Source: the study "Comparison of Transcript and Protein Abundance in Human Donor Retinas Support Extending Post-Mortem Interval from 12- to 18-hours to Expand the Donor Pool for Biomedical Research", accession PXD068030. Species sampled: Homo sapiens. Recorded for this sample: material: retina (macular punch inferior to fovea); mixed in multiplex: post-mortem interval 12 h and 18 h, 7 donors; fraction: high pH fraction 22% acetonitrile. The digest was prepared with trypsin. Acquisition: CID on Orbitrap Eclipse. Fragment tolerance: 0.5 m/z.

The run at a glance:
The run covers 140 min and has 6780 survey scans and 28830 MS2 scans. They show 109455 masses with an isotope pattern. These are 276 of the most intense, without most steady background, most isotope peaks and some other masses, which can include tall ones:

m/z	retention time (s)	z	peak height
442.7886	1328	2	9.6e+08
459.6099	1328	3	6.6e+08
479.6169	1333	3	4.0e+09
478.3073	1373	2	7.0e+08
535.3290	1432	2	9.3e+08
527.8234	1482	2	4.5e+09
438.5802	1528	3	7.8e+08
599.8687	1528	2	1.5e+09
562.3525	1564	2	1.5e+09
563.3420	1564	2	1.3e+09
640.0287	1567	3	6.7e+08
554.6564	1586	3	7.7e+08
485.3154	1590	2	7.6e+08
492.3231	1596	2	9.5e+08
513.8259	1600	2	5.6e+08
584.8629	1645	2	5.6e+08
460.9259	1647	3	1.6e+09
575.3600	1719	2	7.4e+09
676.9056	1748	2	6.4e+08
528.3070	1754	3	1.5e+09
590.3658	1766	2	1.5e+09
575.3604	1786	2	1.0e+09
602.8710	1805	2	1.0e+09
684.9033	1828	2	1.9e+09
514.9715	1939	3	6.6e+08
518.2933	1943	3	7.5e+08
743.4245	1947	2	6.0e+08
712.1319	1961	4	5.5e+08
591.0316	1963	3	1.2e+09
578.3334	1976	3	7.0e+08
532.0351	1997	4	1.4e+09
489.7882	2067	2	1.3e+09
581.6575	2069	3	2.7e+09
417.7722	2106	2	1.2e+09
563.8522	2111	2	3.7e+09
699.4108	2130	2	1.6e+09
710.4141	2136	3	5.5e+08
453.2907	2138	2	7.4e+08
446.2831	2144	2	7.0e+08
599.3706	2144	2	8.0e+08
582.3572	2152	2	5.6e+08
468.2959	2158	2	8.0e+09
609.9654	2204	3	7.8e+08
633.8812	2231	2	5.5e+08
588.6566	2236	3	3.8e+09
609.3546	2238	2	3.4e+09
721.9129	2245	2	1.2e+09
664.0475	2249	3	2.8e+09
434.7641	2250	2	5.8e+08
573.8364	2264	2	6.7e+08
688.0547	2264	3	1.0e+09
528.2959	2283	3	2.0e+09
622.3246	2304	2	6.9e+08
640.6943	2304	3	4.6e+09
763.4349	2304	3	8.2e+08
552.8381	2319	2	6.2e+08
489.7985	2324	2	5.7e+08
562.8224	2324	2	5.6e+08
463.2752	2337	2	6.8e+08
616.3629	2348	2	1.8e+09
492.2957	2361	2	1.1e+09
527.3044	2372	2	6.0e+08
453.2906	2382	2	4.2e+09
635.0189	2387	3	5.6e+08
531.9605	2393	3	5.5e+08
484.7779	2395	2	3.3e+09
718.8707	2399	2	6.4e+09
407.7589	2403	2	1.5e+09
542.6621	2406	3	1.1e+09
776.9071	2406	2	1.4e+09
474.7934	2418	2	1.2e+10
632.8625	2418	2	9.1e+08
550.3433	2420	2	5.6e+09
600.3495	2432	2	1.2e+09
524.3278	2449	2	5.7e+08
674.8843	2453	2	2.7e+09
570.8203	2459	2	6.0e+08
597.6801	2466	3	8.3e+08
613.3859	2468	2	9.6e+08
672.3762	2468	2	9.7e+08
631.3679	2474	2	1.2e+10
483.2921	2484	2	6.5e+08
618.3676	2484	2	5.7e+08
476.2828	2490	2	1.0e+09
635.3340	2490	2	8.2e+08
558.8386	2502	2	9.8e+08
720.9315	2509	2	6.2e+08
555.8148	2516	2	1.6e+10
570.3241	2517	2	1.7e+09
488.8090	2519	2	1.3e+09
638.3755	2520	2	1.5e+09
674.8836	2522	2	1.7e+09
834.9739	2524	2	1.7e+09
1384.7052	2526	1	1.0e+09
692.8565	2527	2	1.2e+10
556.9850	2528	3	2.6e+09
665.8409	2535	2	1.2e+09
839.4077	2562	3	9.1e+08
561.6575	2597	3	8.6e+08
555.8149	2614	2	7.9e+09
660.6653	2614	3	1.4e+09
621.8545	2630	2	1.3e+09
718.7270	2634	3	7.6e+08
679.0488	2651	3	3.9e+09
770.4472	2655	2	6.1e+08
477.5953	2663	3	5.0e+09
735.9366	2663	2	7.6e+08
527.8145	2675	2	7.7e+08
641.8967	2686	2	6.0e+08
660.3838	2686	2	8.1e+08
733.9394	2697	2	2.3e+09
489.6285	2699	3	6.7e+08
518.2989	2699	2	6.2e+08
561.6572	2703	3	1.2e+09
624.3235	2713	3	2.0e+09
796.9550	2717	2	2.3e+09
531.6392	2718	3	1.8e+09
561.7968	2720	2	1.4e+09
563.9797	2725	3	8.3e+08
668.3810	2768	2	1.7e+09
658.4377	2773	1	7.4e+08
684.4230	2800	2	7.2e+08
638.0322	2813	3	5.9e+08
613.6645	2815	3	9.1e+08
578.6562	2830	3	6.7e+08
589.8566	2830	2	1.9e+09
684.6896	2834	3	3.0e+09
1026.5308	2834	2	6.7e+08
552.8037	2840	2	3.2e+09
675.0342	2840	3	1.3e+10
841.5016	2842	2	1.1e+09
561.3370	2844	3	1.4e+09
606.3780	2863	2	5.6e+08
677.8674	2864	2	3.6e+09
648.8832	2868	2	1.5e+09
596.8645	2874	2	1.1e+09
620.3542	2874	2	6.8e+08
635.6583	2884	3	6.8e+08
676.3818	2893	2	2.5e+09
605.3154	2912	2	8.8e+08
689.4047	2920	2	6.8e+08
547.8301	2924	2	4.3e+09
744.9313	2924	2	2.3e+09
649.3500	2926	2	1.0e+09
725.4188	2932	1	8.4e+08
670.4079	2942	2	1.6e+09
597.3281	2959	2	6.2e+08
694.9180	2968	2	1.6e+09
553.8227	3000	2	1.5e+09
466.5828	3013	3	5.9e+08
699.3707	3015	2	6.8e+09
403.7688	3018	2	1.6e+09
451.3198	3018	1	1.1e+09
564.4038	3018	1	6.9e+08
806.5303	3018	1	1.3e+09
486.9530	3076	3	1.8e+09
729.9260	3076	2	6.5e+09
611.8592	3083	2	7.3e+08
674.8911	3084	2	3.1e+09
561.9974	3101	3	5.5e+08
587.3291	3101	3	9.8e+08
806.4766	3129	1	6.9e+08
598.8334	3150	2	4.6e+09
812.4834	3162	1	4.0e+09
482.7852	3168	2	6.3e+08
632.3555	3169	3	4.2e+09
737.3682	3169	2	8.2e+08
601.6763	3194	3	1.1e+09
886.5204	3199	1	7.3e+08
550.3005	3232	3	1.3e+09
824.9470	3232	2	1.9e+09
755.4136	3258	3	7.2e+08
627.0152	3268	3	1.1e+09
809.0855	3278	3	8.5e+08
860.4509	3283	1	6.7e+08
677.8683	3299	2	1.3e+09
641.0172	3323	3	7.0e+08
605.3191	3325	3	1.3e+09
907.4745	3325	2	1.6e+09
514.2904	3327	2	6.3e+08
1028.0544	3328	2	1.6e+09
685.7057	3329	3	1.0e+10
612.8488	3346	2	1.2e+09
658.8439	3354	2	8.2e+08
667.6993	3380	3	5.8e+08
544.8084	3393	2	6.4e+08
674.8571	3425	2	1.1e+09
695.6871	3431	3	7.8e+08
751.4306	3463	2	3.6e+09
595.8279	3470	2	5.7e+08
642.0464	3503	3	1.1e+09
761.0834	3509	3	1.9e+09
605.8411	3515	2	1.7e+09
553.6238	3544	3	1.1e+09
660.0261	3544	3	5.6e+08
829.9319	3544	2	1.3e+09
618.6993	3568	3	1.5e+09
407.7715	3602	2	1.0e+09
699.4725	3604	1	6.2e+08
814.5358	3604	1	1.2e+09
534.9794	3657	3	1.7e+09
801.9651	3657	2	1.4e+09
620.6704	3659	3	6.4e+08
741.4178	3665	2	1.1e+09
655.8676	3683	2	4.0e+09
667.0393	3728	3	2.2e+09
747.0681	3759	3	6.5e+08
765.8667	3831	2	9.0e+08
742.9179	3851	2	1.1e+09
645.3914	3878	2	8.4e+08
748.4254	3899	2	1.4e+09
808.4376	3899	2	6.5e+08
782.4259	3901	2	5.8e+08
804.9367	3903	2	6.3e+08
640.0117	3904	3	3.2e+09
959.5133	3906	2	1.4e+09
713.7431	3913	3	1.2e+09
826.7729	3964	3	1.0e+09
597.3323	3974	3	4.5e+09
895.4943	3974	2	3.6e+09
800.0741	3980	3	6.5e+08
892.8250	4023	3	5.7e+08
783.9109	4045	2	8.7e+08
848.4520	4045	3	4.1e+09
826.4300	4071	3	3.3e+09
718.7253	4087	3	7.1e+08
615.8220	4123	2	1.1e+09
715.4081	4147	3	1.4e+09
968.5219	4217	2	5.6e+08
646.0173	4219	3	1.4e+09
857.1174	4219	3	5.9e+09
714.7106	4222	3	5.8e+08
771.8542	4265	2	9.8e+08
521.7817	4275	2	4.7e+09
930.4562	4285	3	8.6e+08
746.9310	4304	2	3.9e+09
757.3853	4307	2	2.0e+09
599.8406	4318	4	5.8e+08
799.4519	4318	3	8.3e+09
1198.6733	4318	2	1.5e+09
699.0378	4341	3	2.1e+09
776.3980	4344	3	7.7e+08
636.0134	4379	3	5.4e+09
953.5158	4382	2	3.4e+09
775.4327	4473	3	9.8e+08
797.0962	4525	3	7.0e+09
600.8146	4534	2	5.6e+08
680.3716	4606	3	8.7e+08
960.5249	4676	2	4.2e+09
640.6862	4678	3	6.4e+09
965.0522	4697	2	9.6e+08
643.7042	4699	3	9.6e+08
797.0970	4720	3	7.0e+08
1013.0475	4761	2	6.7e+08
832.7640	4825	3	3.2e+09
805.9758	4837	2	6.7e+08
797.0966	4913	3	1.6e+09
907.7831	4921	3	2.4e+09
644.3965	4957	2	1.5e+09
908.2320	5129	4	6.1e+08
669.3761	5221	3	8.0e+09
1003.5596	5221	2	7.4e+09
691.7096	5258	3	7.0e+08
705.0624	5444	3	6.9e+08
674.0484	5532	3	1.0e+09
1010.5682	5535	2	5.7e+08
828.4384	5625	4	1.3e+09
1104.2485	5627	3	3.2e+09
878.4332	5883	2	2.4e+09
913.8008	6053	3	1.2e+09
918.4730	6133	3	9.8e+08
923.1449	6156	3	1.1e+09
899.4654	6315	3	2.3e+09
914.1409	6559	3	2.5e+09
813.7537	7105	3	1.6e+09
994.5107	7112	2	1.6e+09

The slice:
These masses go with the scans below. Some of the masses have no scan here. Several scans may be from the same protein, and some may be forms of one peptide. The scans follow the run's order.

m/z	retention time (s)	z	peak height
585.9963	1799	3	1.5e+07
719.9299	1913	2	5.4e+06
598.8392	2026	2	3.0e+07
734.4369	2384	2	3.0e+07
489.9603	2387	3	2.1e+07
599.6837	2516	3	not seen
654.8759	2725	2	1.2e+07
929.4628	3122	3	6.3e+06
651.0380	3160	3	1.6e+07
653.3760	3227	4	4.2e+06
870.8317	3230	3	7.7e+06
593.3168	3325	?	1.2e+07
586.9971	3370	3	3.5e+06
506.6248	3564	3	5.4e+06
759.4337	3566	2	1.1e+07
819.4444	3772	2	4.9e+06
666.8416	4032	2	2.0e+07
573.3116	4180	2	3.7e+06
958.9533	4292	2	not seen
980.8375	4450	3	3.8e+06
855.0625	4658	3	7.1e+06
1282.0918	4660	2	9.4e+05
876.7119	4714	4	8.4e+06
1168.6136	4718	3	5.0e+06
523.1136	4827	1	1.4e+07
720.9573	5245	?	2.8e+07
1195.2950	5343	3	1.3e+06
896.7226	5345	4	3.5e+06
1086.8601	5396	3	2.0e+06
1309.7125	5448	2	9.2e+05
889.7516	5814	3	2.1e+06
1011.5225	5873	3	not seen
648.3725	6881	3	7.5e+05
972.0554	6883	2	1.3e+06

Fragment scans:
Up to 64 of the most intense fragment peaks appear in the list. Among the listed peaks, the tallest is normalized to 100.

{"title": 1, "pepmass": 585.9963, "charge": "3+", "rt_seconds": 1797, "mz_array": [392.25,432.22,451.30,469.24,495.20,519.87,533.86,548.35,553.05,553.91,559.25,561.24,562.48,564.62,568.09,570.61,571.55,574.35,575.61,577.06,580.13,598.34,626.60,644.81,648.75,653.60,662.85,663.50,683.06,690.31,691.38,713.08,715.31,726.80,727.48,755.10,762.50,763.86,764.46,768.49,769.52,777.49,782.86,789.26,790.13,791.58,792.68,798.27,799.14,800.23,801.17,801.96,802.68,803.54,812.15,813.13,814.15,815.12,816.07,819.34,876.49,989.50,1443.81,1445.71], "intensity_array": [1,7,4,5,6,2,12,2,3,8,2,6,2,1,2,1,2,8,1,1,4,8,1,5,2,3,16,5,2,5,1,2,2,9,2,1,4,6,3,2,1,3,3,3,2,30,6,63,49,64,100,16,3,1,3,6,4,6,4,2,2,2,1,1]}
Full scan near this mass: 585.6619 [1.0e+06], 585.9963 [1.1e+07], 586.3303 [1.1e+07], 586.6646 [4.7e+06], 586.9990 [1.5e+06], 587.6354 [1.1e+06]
Assignment: (tmtpro)-SLK(tmtpro)EEEQER [confident]
Peak identities:
- 432.22: y3
- 533.86: b4^2+
- 561.24: y4
- 580.13: p-18^3+
- 598.34: b5^2+
- 662.85: b6^2+
- 683.06: y8^2+
- 690.31: y5
- 691.38: y5 isotope
- 726.80: b7^2+
- 791.58: b8^2+
- 819.34: y6

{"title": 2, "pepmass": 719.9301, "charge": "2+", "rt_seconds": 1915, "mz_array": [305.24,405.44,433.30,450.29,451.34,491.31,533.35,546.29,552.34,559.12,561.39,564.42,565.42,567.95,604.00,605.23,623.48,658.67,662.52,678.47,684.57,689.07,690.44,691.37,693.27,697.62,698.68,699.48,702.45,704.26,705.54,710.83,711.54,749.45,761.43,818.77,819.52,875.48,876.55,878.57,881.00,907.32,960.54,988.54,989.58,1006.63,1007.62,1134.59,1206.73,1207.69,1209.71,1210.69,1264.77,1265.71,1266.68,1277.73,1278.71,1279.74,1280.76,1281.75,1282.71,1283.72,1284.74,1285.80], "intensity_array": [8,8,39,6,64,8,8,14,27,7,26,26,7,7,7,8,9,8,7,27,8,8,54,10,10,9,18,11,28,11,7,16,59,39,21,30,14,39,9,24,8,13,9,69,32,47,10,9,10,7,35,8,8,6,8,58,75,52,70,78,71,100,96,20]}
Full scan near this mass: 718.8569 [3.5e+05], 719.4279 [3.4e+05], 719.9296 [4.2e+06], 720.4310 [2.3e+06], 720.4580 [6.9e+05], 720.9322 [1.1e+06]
Assignment: (tmtpro)-QQEANLK(tmtpro) [confident]
Peak identities:
- 405.44: a1
- 433.30: b1
- 451.34: y1
- 533.35: a2
- 561.39: b2
- 564.42: y2
- 565.42: y2 isotope
- 662.52: a3
- 678.47: y3
- 690.44: b3
- 691.37: b3 isotope
- 710.83: p-18^2+
- 749.45: y4
- 761.43: b4
- 875.48: b5
- 876.55: b5 isotope
- 878.57: y5
- 960.54: a6
- 988.54: b6
- 989.58: b6 isotope
- 1006.63: y6
- 1007.62: y6 isotope

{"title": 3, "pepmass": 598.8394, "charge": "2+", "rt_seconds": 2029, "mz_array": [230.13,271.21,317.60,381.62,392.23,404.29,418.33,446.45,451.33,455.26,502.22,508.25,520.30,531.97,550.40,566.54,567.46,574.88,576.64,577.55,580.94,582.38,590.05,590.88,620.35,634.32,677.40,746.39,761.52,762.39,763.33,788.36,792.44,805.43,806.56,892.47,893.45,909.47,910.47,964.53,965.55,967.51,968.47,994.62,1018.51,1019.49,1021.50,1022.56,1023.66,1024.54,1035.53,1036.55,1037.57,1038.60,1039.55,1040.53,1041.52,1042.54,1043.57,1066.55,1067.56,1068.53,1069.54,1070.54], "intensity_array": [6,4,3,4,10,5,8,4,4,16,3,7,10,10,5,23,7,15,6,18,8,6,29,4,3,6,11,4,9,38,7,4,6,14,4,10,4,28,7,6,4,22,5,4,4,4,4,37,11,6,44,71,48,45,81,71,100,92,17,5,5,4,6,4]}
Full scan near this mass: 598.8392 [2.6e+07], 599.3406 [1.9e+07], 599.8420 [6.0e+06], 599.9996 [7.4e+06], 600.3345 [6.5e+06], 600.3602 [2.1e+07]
Assignment: (tmtpro)-SQGGQFLR [confident]
Peak identities:
- 271.21: y2-17
- 392.23: b1
- 418.33: y3-17
- 502.22: b2-18
- 520.30: b2
- 590.05: p-18^2+
- 620.35: y5
- 634.32: b4
- 677.40: y6
- 762.39: b5
- 763.33: b5 isotope
- 788.36: y7-17
- 805.43: y7
- 806.56: y7 isotope
- 892.47: b6-17
- 893.45: b6-17 isotope
- 909.47: b6
- 910.47: b6 isotope
- 1022.56: b7
- 1023.66: b7 isotope

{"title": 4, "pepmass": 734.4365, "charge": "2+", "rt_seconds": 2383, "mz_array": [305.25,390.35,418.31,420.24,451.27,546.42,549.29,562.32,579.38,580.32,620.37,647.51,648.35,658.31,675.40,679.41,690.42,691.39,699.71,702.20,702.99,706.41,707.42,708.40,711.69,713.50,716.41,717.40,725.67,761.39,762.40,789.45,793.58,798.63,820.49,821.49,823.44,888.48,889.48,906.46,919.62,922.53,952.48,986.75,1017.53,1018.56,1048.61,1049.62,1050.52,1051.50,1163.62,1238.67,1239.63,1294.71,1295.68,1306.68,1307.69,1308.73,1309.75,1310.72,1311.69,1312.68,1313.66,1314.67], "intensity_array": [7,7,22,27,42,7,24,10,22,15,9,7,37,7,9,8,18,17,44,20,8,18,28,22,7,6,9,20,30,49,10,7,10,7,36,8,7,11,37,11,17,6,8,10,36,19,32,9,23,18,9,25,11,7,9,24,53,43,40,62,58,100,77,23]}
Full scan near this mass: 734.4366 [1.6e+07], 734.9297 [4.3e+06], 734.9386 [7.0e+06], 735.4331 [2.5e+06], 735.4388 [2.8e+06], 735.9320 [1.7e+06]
Assignment: (tmtpro)-DEVLQQK(tmtpro) [confident]
Peak identities:
- 420.24: b1
- 451.27: y1
- 549.29: b2
- 562.32: y2-17
- 579.38: y2
- 620.37: a3
- 648.35: b3
- 690.42: y3-17
- 707.42: y3
- 725.67: p-18^2+
- 761.39: b4
- 762.40: b4 isotope
- 820.49: y4
- 821.49: y4 isotope
- 889.48: b5
- 919.62: y5
- 1017.53: b6
- 1018.56: b6 isotope
- 1048.61: y6
- 1049.62: y6 isotope

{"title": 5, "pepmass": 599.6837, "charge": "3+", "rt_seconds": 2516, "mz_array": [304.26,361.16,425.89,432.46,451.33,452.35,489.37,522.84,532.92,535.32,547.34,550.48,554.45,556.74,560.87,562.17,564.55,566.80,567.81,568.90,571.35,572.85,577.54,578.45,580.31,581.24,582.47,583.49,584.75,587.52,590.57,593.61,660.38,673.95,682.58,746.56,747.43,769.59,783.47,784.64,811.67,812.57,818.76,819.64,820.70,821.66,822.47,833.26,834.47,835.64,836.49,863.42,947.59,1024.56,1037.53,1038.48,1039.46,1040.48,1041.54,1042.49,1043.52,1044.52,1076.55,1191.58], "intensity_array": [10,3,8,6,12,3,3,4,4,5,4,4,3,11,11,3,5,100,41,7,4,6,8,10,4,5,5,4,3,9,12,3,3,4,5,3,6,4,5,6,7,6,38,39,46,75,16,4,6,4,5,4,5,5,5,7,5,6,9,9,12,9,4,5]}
Assignment: (tmtpro)-ELLSAEENK(tmtpro)R [probable]
Peak identities:
- 304.26: y2^2+
- 547.34: b2
- 660.38: b3
- 682.58: y9^2+
- 747.43: b4
- 818.76: b5
- 947.59: b6
- 1076.55: b7

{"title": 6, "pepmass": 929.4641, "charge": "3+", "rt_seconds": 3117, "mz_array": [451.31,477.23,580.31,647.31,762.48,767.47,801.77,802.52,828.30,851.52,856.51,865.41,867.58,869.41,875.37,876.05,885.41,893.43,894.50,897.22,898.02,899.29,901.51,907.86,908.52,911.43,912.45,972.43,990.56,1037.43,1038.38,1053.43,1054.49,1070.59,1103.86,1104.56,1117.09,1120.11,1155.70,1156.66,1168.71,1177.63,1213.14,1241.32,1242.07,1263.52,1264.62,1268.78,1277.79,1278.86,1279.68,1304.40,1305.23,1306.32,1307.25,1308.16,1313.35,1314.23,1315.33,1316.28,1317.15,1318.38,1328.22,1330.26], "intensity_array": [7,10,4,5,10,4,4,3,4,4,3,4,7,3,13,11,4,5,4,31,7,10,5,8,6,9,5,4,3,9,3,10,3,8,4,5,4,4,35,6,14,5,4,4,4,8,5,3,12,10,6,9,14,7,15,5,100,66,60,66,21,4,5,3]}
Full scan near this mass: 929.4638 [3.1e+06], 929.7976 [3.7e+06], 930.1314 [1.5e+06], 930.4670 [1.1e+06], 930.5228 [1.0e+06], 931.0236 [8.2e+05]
Assignment: (tmtpro)-GDAVC(cam)TESGWRPLPSC(cam)EEK(tmtpro) [confident]
Peak identities:
- 451.31: y1
- 477.23: b2
- 580.31: y2
- 647.31: b4
- 762.48: b11^2+
- 867.58: b13^2+
- 869.41: y4
- 875.37: y12^2+
- 908.52: b6
- 990.56: y14^2+
- 1037.43: b7
- 1038.38: b7 isotope
- 1053.43: y6
- 1054.49: y6 isotope
- 1070.59: y15^2+
- 1120.11: y16^2+
- 1155.70: y17^2+
- 1168.71: b18^2+
- 1213.14: y18^2+
- 1263.52: y8
- 1264.62: y8 isotope

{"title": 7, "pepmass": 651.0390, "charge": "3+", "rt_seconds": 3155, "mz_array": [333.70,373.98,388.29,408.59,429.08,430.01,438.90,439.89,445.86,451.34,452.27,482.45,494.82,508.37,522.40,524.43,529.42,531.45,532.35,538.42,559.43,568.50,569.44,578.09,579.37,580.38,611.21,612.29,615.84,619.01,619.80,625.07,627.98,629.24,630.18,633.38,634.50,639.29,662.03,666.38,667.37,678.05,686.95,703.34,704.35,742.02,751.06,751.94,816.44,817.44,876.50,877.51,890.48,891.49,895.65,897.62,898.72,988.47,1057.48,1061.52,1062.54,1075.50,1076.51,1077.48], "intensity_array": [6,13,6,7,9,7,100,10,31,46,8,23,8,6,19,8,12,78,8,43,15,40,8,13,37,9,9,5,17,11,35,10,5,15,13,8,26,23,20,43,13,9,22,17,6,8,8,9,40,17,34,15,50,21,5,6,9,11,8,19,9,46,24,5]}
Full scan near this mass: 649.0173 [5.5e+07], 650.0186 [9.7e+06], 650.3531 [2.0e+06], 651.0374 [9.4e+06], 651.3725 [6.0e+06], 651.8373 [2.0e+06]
Assignment: (tmtpro)-SPDVIN(deam)GSPISQK(tmtpro) [probable]
Peak identities:
- 333.70: y3^2+
- 438.90: y5^2+
- 451.34: y1
- 452.27: y1 isotope
- 482.45: y6^2+
- 494.82: b7^2+
- 529.42: b8-18^2+
- 538.42: b8^2+
- 559.43: y8-18^2+
- 568.50: y8^2+
- 579.37: y2
- 580.38: y2 isotope
- 625.07: y9^2+
- 634.50: b10-18^2+
- 666.38: y3
- 667.37: y3 isotope
- 678.05: b11-18^2+
- 686.95: b11^2+
- 703.34: b4
- 704.35: b4 isotope
- 742.02: b12-18^2+
- 751.06: b12^2+
- 816.44: b5
- 817.44: b5 isotope
- 876.50: y5
- 877.51: y5 isotope
- 988.47: b7
- 1057.48: b8-18
- 1075.50: b8
- 1076.51: b8 isotope

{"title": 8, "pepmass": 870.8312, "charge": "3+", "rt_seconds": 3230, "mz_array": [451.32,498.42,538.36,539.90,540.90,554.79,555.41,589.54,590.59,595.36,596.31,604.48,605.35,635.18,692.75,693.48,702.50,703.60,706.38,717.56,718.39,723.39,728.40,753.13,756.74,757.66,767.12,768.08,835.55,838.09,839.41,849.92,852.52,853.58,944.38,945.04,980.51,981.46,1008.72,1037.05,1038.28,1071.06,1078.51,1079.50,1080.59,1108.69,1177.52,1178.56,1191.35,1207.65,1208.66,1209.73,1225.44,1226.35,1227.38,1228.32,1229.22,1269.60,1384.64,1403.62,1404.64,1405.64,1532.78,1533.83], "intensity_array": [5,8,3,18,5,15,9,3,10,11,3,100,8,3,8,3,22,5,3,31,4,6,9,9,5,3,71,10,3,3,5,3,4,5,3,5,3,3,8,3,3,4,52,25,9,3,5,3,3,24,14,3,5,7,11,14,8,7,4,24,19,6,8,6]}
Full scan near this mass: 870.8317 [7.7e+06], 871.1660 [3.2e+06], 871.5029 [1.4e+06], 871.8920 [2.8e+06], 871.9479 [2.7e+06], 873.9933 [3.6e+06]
Assignment: (tmtpro)-EK(tmtpro)ELVPEVPEEQGSK(tmtpro) [confident]
Peak identities:
- 451.32: y1
- 498.42: b3^2+
- 538.36: y2
- 539.90: y7^2+
- 554.79: b4^2+
- 595.36: y3
- 596.31: y3 isotope
- 604.48: b5^2+
- 702.50: y10^2+
- 706.38: y4-17
- 717.56: b7^2+
- 723.39: y4
- 767.12: b8^2+
- 852.52: y5
- 944.38: b11^2+
- 1008.72: b12^2+
- 1037.05: b13^2+
- 1078.51: y7
- 1079.50: y7 isotope
- 1108.69: b4
- 1177.52: y8
- 1178.56: y8 isotope
- 1207.65: b5
- 1208.66: b5 isotope
- 1403.62: y10
- 1404.64: y10 isotope
- 1532.78: b8
- 1533.83: b8 isotope

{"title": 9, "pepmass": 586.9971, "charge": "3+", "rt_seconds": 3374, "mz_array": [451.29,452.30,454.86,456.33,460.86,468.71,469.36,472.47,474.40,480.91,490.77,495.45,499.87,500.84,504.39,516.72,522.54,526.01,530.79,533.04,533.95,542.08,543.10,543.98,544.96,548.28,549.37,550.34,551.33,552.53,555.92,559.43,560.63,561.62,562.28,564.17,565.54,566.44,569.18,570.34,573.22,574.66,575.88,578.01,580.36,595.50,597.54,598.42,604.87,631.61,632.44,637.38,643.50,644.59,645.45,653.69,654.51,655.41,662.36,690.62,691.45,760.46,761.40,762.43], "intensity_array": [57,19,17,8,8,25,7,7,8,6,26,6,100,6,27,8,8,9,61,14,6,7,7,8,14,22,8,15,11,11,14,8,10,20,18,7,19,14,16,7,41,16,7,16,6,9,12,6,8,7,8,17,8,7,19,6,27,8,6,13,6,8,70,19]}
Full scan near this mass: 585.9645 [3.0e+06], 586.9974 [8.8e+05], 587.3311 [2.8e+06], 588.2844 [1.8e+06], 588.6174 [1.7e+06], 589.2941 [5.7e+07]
Assignment: (tmtpro)-EDLVPYTGEK(tmtpro) [likely]
Peak identities:
- 451.29: y1
- 452.30: y1 isotope
- 499.87: y6^2+
- 580.36: y2
- 637.38: y3
- 662.36: b3
- 761.40: b4
- 762.43: b4 isotope

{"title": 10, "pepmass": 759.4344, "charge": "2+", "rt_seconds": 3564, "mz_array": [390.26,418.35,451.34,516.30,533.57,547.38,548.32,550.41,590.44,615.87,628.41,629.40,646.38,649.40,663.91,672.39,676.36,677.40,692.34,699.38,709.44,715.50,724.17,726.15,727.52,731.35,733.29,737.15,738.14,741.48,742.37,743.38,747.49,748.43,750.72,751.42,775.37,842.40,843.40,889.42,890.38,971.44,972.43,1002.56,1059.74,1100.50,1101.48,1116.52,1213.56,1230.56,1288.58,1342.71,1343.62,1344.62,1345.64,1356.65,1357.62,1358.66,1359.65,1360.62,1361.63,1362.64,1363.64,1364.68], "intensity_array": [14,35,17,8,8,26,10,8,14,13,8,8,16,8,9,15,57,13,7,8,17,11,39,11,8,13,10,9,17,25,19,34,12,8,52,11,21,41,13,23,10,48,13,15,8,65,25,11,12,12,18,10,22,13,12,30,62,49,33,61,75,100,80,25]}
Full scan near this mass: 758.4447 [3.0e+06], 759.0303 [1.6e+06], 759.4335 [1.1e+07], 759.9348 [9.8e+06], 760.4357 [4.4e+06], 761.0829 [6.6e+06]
Assignment: (tmtpro)-LEEVNLNNIR [confident]
Peak identities:
- 390.26: a1
- 418.35: b1
- 516.30: y4
- 547.38: b2
- 548.32: b2 isotope
- 629.40: y5
- 676.36: b3
- 677.40: b3 isotope
- 743.38: y6
- 747.49: a4
- 750.72: p-18^2+
- 775.37: b4
- 842.40: y7
- 843.40: y7 isotope
- 889.42: b5
- 890.38: b5 isotope
- 971.44: y8
- 972.43: y8 isotope
- 1002.56: b6
- 1100.50: y9
- 1101.48: y9 isotope
- 1116.52: b7
- 1213.56: b8-17
- 1230.56: b8
- 1343.62: b9
- 1344.62: b9 isotope

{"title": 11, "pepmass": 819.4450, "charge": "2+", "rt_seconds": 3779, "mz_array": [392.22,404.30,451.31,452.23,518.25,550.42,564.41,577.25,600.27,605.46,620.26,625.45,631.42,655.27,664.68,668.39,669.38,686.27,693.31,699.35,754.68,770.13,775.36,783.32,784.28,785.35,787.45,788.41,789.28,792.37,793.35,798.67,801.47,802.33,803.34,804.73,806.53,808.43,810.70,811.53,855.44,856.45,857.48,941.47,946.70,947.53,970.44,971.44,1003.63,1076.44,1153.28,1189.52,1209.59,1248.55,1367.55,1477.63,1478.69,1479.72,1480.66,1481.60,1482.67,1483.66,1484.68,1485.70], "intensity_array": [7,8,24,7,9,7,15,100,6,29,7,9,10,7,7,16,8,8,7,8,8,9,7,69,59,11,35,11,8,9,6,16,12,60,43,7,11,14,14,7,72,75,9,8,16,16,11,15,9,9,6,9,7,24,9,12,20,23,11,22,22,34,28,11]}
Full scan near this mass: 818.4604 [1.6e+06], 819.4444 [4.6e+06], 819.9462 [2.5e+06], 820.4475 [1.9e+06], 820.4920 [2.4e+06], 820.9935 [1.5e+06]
Assignment: (tmtpro)-SFEN(deam)SLGINVPR [possible]
Peak identities:
- 392.22: b1
- 550.42: y10^2+
- 655.27: y6
- 668.39: b3
- 669.38: b3 isotope
- 783.32: b4
- 810.70: p-18^2+
- 855.44: y8
- 970.44: y9

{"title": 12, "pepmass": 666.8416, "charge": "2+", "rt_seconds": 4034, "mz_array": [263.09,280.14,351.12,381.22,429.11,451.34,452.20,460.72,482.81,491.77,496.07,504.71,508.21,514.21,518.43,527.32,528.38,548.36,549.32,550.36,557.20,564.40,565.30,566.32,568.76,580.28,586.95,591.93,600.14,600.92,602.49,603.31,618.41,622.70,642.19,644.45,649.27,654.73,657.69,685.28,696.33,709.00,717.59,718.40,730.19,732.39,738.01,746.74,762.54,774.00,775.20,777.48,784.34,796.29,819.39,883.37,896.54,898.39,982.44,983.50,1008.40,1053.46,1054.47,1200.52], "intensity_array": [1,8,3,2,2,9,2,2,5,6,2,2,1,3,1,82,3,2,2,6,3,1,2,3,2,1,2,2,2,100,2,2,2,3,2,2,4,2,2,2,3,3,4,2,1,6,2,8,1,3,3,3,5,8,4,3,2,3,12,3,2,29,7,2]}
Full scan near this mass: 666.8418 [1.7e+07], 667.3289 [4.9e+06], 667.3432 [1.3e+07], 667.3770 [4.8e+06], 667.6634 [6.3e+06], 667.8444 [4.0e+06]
Assignment: (tmtpro)-NALESYAFN [confident]
Peak identities:
- 280.14: y2
- 351.12: y3
- 514.21: y4
- 732.39: b4
- 819.39: b5
- 982.44: b6
- 983.50: b6 isotope
- 1053.46: b7
- 1054.47: b7 isotope
- 1200.52: b8

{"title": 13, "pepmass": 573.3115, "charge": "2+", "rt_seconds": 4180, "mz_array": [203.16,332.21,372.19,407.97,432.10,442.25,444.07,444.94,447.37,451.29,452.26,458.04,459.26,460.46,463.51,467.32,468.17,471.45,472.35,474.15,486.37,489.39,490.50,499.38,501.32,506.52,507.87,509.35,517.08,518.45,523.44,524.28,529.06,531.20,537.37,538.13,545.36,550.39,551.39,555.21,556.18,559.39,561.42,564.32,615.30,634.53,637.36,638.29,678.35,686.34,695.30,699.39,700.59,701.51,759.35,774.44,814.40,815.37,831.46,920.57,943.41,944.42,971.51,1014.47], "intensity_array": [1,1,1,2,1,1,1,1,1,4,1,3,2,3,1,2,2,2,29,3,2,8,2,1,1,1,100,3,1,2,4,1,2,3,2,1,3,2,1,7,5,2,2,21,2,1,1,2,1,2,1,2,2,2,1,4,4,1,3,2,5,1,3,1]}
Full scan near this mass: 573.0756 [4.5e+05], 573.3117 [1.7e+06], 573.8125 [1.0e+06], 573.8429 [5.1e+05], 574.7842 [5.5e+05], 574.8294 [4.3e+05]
Assignment: (tmtpro)-YFAQEAL [likely]; or (tmtpro)-YFAQEAI [unlikely]
The sequence fits with Ile and with Leu.
Peak identities, assuming the first:
- 468.17: b1
- 472.35: b5^2+
- 531.20: y5
- 564.32: p-18^2+
- 814.40: b4
- 815.37: b4 isotope
- 943.41: b5
- 944.42: b5 isotope

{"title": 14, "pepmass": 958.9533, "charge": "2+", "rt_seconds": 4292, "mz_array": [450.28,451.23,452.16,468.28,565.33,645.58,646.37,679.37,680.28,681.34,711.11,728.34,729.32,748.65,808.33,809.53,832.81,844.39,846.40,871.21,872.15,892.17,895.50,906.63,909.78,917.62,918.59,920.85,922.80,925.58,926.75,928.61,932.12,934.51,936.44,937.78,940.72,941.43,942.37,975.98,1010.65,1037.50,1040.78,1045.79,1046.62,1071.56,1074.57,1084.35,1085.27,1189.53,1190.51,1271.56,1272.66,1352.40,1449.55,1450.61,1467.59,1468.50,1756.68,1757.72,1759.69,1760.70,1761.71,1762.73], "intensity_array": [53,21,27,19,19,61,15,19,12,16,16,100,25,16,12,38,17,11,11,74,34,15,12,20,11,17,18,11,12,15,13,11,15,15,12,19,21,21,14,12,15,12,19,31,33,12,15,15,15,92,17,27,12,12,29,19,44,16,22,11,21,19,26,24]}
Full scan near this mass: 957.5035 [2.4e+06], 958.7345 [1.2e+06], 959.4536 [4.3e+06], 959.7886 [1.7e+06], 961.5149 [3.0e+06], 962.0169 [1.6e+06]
Assignment: (tmtpro)-YGSSFDLDYDFQR [confident]
Peak identities:
- 450.28: y3
- 451.23: y3 isotope
- 468.28: b1
- 565.33: y4
- 681.34: b4-18
- 728.34: y5
- 729.32: y5 isotope
- 846.40: b5
- 1071.56: y8
- 1074.57: b7
- 1189.53: b8
- 1190.51: b8 isotope
- 1449.55: y12
- 1450.61: y12 isotope
- 1467.59: b10
- 1468.50: b10 isotope

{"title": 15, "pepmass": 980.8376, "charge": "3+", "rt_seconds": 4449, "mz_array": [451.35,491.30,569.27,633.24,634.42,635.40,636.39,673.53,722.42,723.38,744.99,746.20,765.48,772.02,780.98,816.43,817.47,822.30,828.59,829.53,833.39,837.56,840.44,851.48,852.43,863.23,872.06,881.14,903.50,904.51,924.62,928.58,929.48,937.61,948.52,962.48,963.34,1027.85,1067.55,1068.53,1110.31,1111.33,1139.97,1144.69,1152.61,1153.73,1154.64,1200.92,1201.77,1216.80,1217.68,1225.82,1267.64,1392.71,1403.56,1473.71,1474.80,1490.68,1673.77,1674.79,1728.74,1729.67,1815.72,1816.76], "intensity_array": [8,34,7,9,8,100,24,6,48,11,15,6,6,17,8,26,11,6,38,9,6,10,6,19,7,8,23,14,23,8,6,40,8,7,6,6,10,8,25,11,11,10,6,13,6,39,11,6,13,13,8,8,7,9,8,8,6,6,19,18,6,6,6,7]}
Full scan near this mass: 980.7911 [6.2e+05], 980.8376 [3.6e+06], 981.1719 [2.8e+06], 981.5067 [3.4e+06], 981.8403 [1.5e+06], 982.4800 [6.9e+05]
Assignment: (tmtpro)-WPEVSPEDTQSLSLSEESPSK(tmtpro) [confident]
Peak identities:
- 451.35: y1
- 491.30: b1
- 635.40: y3
- 636.39: y3 isotope
- 722.42: y4
- 723.38: y4 isotope
- 772.02: b11-18^2+
- 780.98: b11^2+
- 816.43: b4
- 817.47: b4 isotope
- 828.59: b12-18^2+
- 833.39: y5-18
- 837.56: b12^2+
- 851.48: y5
- 852.43: y5 isotope
- 872.06: b13-18^2+
- 881.14: b13^2+
- 903.50: b5
- 904.51: b5 isotope
- 928.58: b14-18^2+
- 937.61: b14^2+
- 1067.55: y7
- 1068.53: y7 isotope
- 1110.31: b17^2+
- 1144.69: b18-18^2+
- 1153.73: b18^2+
- 1216.80: y20-18^2+
- 1225.82: y20^2+
- 1267.64: y9
- 1473.71: b10
- 1474.80: b10 isotope
- 1673.77: b12
- 1674.79: b12 isotope

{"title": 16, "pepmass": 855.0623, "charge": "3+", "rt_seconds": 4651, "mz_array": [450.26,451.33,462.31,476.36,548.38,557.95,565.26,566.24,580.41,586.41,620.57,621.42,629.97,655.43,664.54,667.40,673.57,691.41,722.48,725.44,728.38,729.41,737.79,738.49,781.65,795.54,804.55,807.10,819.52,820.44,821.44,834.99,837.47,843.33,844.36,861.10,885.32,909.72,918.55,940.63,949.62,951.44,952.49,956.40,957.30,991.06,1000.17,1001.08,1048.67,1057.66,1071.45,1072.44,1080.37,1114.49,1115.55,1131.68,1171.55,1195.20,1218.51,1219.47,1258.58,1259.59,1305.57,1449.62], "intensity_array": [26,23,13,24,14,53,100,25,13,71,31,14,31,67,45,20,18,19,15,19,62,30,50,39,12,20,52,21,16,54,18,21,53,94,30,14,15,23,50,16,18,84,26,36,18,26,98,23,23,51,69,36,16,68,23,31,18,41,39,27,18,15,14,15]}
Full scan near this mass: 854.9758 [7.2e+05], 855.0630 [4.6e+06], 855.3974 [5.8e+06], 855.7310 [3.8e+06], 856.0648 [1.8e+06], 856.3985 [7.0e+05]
Compared with scan 14, this peptide measures about 646.27 Da heavier. The peaks in common include that scan's y3, y4, y5, y8 and y12. Moved by the same mass: scan 14's b1 to 1114.49 (b7 here).
Assignment: (tmtpro)-R(cit)SAAEMYGSSFDLDYDFQR [probable]
Peak identities:
- 450.26: y3
- 462.31: b1
- 476.36: b6^2+
- 557.95: b7^2+
- 565.26: y4
- 566.24: y4 isotope
- 586.41: b8^2+
- 629.97: b9^2+
- 673.57: b10^2+
- 691.41: b4
- 725.44: y12^2+
- 728.38: y5
- 729.41: y5 isotope
- 737.79: b11-18^2+
- 795.54: b12-18^2+
- 804.55: b12^2+
- 807.10: y13^2+
- 820.44: b5
- 821.44: b5 isotope
- 843.33: y6
- 844.36: y6 isotope
- 861.10: b13^2+
- 918.55: b14^2+
- 951.44: b6
- 952.49: b6 isotope
- 956.40: y7
- 957.30: y7 isotope
- 991.06: b15-18^2+
- 1000.17: b15^2+
- 1048.67: b16-18^2+
- 1057.66: b16^2+
- 1071.45: y8
- 1072.44: y8 isotope
- 1114.49: b7
- 1115.55: b7 isotope
- 1171.55: b8
- 1195.20: b18^2+
- 1218.51: y9
- 1219.47: y9 isotope
- 1258.58: b9
- 1259.59: b9 isotope
- 1305.57: y10
- 1449.62: y12

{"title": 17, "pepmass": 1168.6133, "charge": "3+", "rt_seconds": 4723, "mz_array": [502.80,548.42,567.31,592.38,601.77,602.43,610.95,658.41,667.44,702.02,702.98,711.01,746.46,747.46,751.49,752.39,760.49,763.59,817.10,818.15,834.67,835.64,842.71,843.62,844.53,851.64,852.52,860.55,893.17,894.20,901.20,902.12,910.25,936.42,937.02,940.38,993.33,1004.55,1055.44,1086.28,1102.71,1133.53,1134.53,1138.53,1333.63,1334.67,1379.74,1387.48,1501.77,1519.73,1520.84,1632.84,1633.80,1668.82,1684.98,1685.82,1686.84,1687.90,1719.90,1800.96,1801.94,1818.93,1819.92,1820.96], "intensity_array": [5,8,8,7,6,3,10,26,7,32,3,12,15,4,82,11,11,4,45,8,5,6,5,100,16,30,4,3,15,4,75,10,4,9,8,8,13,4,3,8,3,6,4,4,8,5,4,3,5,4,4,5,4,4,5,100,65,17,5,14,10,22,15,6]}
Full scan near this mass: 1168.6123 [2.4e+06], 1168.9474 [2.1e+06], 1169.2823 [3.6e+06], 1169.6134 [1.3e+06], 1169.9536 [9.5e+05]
Assignment: (tmtpro)-SLSPEDAESLSVLSVPSPDTANQEPTPK(tmtpro) [probable]
Peak identities:
- 548.42: y2
- 592.38: b3
- 610.95: b9^2+
- 711.01: b11^2+
- 746.46: y4
- 747.46: y4 isotope
- 751.49: y11^2+
- 760.49: b12^2+
- 817.10: b13^2+
- 843.62: y13^2+
- 851.64: b14-18^2+
- 860.55: b14^2+
- 893.17: y14^2+
- 901.20: b15-18^2+
- 910.25: b15^2+
- 936.42: y15^2+
- 993.33: y16^2+ or b17-18^2+
- 1004.55: b7
- 1086.28: y18^2+
- 1133.53: b8
- 1134.53: b8 isotope
- 1333.63: b10
- 1334.67: b10 isotope
- 1379.74: b24^2+
- 1519.73: b12
- 1520.84: b12 isotope
- 1632.84: b13
- 1633.80: b13 isotope
- 1668.82: y13-17
- 1685.82: y13
- 1686.84: y13 isotope
- 1719.90: b14
- 1800.96: b15-18
- 1801.94: b15-18 isotope
- 1818.93: b15
- 1819.92: b15 isotope

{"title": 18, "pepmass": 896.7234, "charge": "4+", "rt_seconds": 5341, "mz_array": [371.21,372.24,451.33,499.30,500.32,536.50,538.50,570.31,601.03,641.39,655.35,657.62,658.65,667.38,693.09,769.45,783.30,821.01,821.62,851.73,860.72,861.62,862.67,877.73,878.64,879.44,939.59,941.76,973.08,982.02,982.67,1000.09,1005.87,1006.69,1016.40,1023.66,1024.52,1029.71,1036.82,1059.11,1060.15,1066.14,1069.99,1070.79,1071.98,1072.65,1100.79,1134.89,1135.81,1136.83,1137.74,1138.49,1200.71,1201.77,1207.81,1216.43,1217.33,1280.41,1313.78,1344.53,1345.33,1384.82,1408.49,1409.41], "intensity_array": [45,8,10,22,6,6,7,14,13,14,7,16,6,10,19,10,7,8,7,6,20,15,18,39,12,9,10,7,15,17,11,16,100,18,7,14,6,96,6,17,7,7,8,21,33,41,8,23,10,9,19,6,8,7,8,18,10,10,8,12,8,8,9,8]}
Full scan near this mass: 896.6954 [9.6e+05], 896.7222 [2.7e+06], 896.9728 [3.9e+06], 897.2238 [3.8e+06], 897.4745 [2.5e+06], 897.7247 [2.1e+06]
Assignment: (tmtpro)-GPLGLTDLELAQQLQQEEYQQQQAAQPVR [probable]
Peak identities:
- 371.21: y3
- 372.24: y3 isotope
- 499.30: y4
- 500.32: y4 isotope
- 570.31: y5
- 601.03: b9^2+
- 641.39: y6
- 693.09: b11^2+
- 769.45: y7
- 821.01: b13^2+
- 877.73: b14^2+
- 941.76: b15^2+
- 1005.87: b16^2+
- 1036.82: y17^2+
- 1069.99: b17^2+
- 1100.79: y18^2+
- 1134.89: b18^2+
- 1200.71: b9
- 1201.77: b9 isotope
- 1216.43: b19^2+
- 1280.41: b20^2+
- 1313.78: b10
- 1344.53: b21^2+
- 1384.82: b11
- 1408.49: b22^2+

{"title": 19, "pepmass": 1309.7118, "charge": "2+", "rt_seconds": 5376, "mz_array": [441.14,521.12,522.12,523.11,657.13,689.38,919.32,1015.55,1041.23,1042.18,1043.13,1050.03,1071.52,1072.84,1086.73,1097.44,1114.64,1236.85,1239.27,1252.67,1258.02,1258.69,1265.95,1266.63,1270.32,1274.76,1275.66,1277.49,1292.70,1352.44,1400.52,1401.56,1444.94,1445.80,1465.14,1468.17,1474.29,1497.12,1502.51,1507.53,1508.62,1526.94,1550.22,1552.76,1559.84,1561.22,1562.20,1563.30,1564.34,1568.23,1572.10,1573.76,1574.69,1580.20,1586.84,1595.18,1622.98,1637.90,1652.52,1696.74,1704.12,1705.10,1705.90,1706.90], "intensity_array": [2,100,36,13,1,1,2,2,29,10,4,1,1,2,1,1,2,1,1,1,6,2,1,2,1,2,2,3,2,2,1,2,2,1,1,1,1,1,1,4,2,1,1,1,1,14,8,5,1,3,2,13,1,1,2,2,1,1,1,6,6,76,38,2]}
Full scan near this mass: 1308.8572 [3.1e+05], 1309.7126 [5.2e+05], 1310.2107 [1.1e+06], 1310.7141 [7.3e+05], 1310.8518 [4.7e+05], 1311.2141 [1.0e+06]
Assignment: no confident match

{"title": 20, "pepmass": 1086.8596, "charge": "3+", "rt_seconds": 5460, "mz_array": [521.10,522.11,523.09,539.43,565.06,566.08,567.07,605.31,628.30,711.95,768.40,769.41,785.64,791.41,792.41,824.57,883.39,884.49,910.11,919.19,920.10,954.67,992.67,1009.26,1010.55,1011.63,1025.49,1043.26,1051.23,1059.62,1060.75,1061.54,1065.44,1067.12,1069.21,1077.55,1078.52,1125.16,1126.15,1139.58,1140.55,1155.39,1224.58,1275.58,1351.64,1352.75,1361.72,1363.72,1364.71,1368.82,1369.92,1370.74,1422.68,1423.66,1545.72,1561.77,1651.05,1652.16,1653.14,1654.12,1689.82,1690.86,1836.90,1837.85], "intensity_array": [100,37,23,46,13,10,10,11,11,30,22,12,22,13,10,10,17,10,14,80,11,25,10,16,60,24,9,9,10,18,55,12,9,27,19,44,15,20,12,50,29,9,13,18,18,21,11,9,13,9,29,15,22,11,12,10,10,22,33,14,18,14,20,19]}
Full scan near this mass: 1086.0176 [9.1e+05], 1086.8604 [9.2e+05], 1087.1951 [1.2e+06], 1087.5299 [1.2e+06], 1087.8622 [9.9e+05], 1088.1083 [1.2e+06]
Assignment: (tmtpro)-YLGDASVEPDPLQM(ox)PTFPPDYGFPER [confident]
Peak identities:
- 539.43: y9^2+
- 605.31: y5
- 711.95: y12^2+
- 768.40: y6
- 769.41: y6 isotope
- 785.64: y13^2+
- 824.57: b5
- 883.39: y7
- 884.49: y7 isotope
- 910.11: b14-18^2+
- 919.19: b14^2+
- 954.67: y16^2+
- 1009.26: b16-18^2+
- 1010.55: b7
- 1011.63: b7 isotope
- 1060.75: y18^2+
- 1077.55: y9
- 1078.52: y9 isotope
- 1125.16: y19^2+
- 1139.58: b8
- 1140.55: b8 isotope
- 1224.58: y10
- 1351.64: b10
- 1422.68: y12
- 1423.66: y12 isotope
- 1561.77: b12
- 1689.82: b13
- 1690.86: b13 isotope
- 1836.90: b14
- 1837.85: b14 isotope

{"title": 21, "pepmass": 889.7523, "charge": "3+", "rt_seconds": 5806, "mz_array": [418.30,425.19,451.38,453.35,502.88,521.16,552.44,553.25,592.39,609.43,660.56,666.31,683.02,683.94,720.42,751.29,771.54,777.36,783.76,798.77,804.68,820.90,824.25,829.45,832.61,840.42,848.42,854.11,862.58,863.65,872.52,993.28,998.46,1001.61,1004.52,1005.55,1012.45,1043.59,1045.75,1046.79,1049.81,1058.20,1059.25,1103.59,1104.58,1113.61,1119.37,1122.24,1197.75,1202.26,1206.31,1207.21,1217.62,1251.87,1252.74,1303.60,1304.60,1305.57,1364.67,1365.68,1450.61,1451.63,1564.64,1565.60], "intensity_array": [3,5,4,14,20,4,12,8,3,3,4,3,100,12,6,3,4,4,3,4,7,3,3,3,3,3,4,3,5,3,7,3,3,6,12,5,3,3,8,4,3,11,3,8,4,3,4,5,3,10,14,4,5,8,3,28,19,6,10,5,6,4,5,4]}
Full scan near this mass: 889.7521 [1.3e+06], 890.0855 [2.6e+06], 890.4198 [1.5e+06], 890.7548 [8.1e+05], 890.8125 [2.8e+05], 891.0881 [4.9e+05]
Assignment: (tmtpro)-DTAQQGVVNFPYDDFIQC(cam)VM(ox) [confident]
Peak identities:
- 425.19: y3
- 453.35: b6^2+
- 502.88: b7^2+
- 552.44: b8^2+
- 553.25: y4
- 592.39: b3
- 666.31: y5
- 683.02: b10^2+
- 720.42: b4
- 848.42: b5
- 1001.61: b15^2+
- 1004.52: b7
- 1005.55: b7 isotope
- 1058.20: b16^2+
- 1103.59: b8
- 1104.58: b8 isotope
- 1122.24: b17^2+
- 1202.26: b18^2+
- 1206.31: y9
- 1207.21: y9 isotope
- 1217.62: b9
- 1251.87: b19^2+
- 1303.60: y10
- 1304.60: y10 isotope
- 1364.67: b10
- 1365.68: b10 isotope
- 1450.61: y11
- 1451.63: y11 isotope
- 1564.64: y12
- 1565.60: y12 isotope

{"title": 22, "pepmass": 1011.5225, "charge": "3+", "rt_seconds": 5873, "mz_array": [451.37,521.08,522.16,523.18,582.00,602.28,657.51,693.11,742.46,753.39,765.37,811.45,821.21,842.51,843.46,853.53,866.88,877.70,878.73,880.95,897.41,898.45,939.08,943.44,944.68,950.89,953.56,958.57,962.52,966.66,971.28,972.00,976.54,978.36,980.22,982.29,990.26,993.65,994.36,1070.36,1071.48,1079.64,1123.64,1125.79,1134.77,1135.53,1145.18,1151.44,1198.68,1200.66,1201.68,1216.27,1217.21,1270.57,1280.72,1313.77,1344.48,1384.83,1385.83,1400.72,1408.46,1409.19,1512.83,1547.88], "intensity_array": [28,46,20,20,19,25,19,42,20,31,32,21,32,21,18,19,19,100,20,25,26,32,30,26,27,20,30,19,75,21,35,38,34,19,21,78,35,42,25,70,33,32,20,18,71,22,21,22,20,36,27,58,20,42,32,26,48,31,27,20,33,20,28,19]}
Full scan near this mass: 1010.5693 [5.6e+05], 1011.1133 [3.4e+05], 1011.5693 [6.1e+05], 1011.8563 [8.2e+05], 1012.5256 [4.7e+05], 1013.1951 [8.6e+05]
Relative to scan 18, this peptide measures about 551.32 Da lighter. The peaks in common include scan 18's b11, b13^2+, b14^2+, b17^2+, b18^2+, b19^2+, b21^2+ and b22^2+.
Assignment: (tmtpro)-GPLGLTDLELAQQLQQEEYQQQQA [probable]
Peak identities:
- 602.28: y5
- 657.51: b10^2+
- 742.46: b5
- 765.37: y6
- 821.21: b13^2+
- 877.70: b14^2+
- 958.57: b7
- 1070.36: b17^2+
- 1125.79: b18-18^2+
- 1134.77: b18^2+
- 1151.44: y9
- 1200.66: b9
- 1201.68: b9 isotope
- 1216.27: b19^2+
- 1313.77: b10
- 1344.48: b21^2+
- 1384.83: b11
- 1385.83: b11 isotope
- 1408.46: b22^2+
- 1512.83: b12

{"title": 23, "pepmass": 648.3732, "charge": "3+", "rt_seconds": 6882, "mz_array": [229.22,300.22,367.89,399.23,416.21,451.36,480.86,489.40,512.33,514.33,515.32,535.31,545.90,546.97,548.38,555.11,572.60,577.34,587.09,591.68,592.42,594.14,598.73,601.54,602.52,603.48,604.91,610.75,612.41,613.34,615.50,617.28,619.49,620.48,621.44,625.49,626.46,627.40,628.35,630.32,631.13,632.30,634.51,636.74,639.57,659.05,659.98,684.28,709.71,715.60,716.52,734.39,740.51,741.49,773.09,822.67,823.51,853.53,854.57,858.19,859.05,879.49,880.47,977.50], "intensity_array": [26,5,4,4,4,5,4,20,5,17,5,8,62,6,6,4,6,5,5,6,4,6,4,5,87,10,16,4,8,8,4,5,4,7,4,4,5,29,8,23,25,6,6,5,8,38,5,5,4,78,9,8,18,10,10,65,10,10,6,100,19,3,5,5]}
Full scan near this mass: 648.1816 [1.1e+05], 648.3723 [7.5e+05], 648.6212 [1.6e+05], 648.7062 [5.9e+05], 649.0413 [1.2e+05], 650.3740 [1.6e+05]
Assignment: (tmtpro)-SENVQDLLLLDVAPL [probable]
Peak identities:
- 229.22: y2
- 300.22: y3
- 399.23: y4
- 489.40: b6^2+
- 514.33: y5
- 515.32: y5 isotope
- 545.90: b7^2+
- 602.52: b8^2+
- 627.40: y6
- 628.35: y6 isotope
- 659.05: b9^2+
- 715.60: b10^2+
- 734.39: b4
- 740.51: y7
- 741.49: y7 isotope
- 773.09: b11^2+
- 822.67: b12^2+
- 853.53: y8
- 854.57: y8 isotope
- 858.19: b13^2+
- 977.50: b6

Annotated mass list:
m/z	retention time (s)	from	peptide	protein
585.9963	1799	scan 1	(tmtpro)-SLK(tmtpro)EEEQER	GPATCH11
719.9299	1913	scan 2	(tmtpro)-QQEANLK(tmtpro)	GPATCH11
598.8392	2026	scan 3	(tmtpro)-SQGGQFLR	PPT1
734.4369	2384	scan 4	(tmtpro)-DEVLQQK(tmtpro)	MAP1A
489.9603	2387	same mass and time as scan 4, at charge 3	(tmtpro)-DEVLQQK(tmtpro)	MAP1A
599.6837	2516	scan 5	(tmtpro)-ELLSAEENK(tmtpro)R	SLTM
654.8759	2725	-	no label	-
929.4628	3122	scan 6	(tmtpro)-GDAVC(cam)TESGWRPLPSC(cam)EEK(tmtpro)	CFH
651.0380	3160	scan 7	(tmtpro)-SPDVIN(deam)GSPISQK(tmtpro)	CFH
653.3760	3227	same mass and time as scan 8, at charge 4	(tmtpro)-EK(tmtpro)ELVPEVPEEQGSK(tmtpro)	MAP1A
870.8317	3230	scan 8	(tmtpro)-EK(tmtpro)ELVPEVPEEQGSK(tmtpro)	MAP1A
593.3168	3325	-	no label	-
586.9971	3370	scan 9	(tmtpro)-EDLVPYTGEK(tmtpro) (uncertain)	TMOD1, if the peptide is right
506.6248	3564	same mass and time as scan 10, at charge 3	(tmtpro)-LEEVNLNNIR	TMOD1
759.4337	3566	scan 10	(tmtpro)-LEEVNLNNIR	TMOD1
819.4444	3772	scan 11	(tmtpro)-SFEN(deam)SLGINVPR (only a guess)	UGP2, if the peptide is right
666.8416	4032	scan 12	(tmtpro)-NALESYAFN	HSPA1A (or a close relative)
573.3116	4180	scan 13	(tmtpro)-YFAQEAL (I or L uncertain)	PPP2R1A (or a close relative)
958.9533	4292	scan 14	(tmtpro)-YGSSFDLDYDFQR	HNRNPC
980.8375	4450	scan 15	(tmtpro)-WPEVSPEDTQSLSLSEESPSK(tmtpro)	MAP1A
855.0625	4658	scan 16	(tmtpro)-R(cit)SAAEMYGSSFDLDYDFQR	HNRNPC
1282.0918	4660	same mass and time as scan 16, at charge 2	(tmtpro)-R(cit)SAAEMYGSSFDLDYDFQR	HNRNPC
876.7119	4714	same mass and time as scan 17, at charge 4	(tmtpro)-SLSPEDAESLSVLSVPSPDTANQEPTPK(tmtpro)	MAP1A
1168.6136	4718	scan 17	(tmtpro)-SLSPEDAESLSVLSVPSPDTANQEPTPK(tmtpro)	MAP1A
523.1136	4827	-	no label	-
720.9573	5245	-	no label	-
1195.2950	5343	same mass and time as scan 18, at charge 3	(tmtpro)-GPLGLTDLELAQQLQQEEYQQQQAAQPVR	MINDY1
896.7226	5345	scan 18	(tmtpro)-GPLGLTDLELAQQLQQEEYQQQQAAQPVR	MINDY1
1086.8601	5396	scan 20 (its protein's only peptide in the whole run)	(tmtpro)-YLGDASVEPDPLQM(ox)PTFPPDYGFPER	NDUFB7 (rests on one peptide)
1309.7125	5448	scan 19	no label	-
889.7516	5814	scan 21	(tmtpro)-DTAQQGVVNFPYDDFIQC(cam)VM(ox)	SRI
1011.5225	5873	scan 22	(tmtpro)-GPLGLTDLELAQQLQQEEYQQQQA	MINDY1
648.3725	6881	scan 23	(tmtpro)-SENVQDLLLLDVAPL	HSPA1A
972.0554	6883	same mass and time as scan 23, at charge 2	(tmtpro)-SENVQDLLLLDVAPL	HSPA1A

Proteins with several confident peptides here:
- Scans 1 and 2: 2 peptides of G patch domain-containing protein 11 (GPATCH11, Q8N954). These scans cover residues 65-71 and 76-84 of its 285 residues.
- Scans 4, 8, 15 and 17: 4 peptides of Microtubule-associated protein 1A (MAP1A, P78559). These scans cover residues 592-606, 1144-1171, 1186-1206 and 1364-1370 of its 2803 residues.
- Scans 6 and 7: 2 peptides of Complement factor H (CFH, P08603). These scans cover residues 212-224 and 247-265 of its 1231 residues.
- Scans 12 and 23: 2 peptides of Heat shock 70 kDa protein 1A (HSPA1A, P0DMV8). These scans cover residues 385-399 and 540-548 of its 641 residues. 1 of the peptides could also come from a close relative.
- Scans 14 and 16: 2 peptides of Isoform C1 of Heterogeneous nuclear ribonucleoproteins C1/C2 (HNRNPC, P07910-2). These scans cover residues 99-117 of its 293 residues.
- Scans 18 and 22: 2 peptides of Ubiquitin carboxyl-terminal hydrolase MINDY-1 (MINDY1, Q8N5J2). These scans cover residues 406-434 of its 469 residues.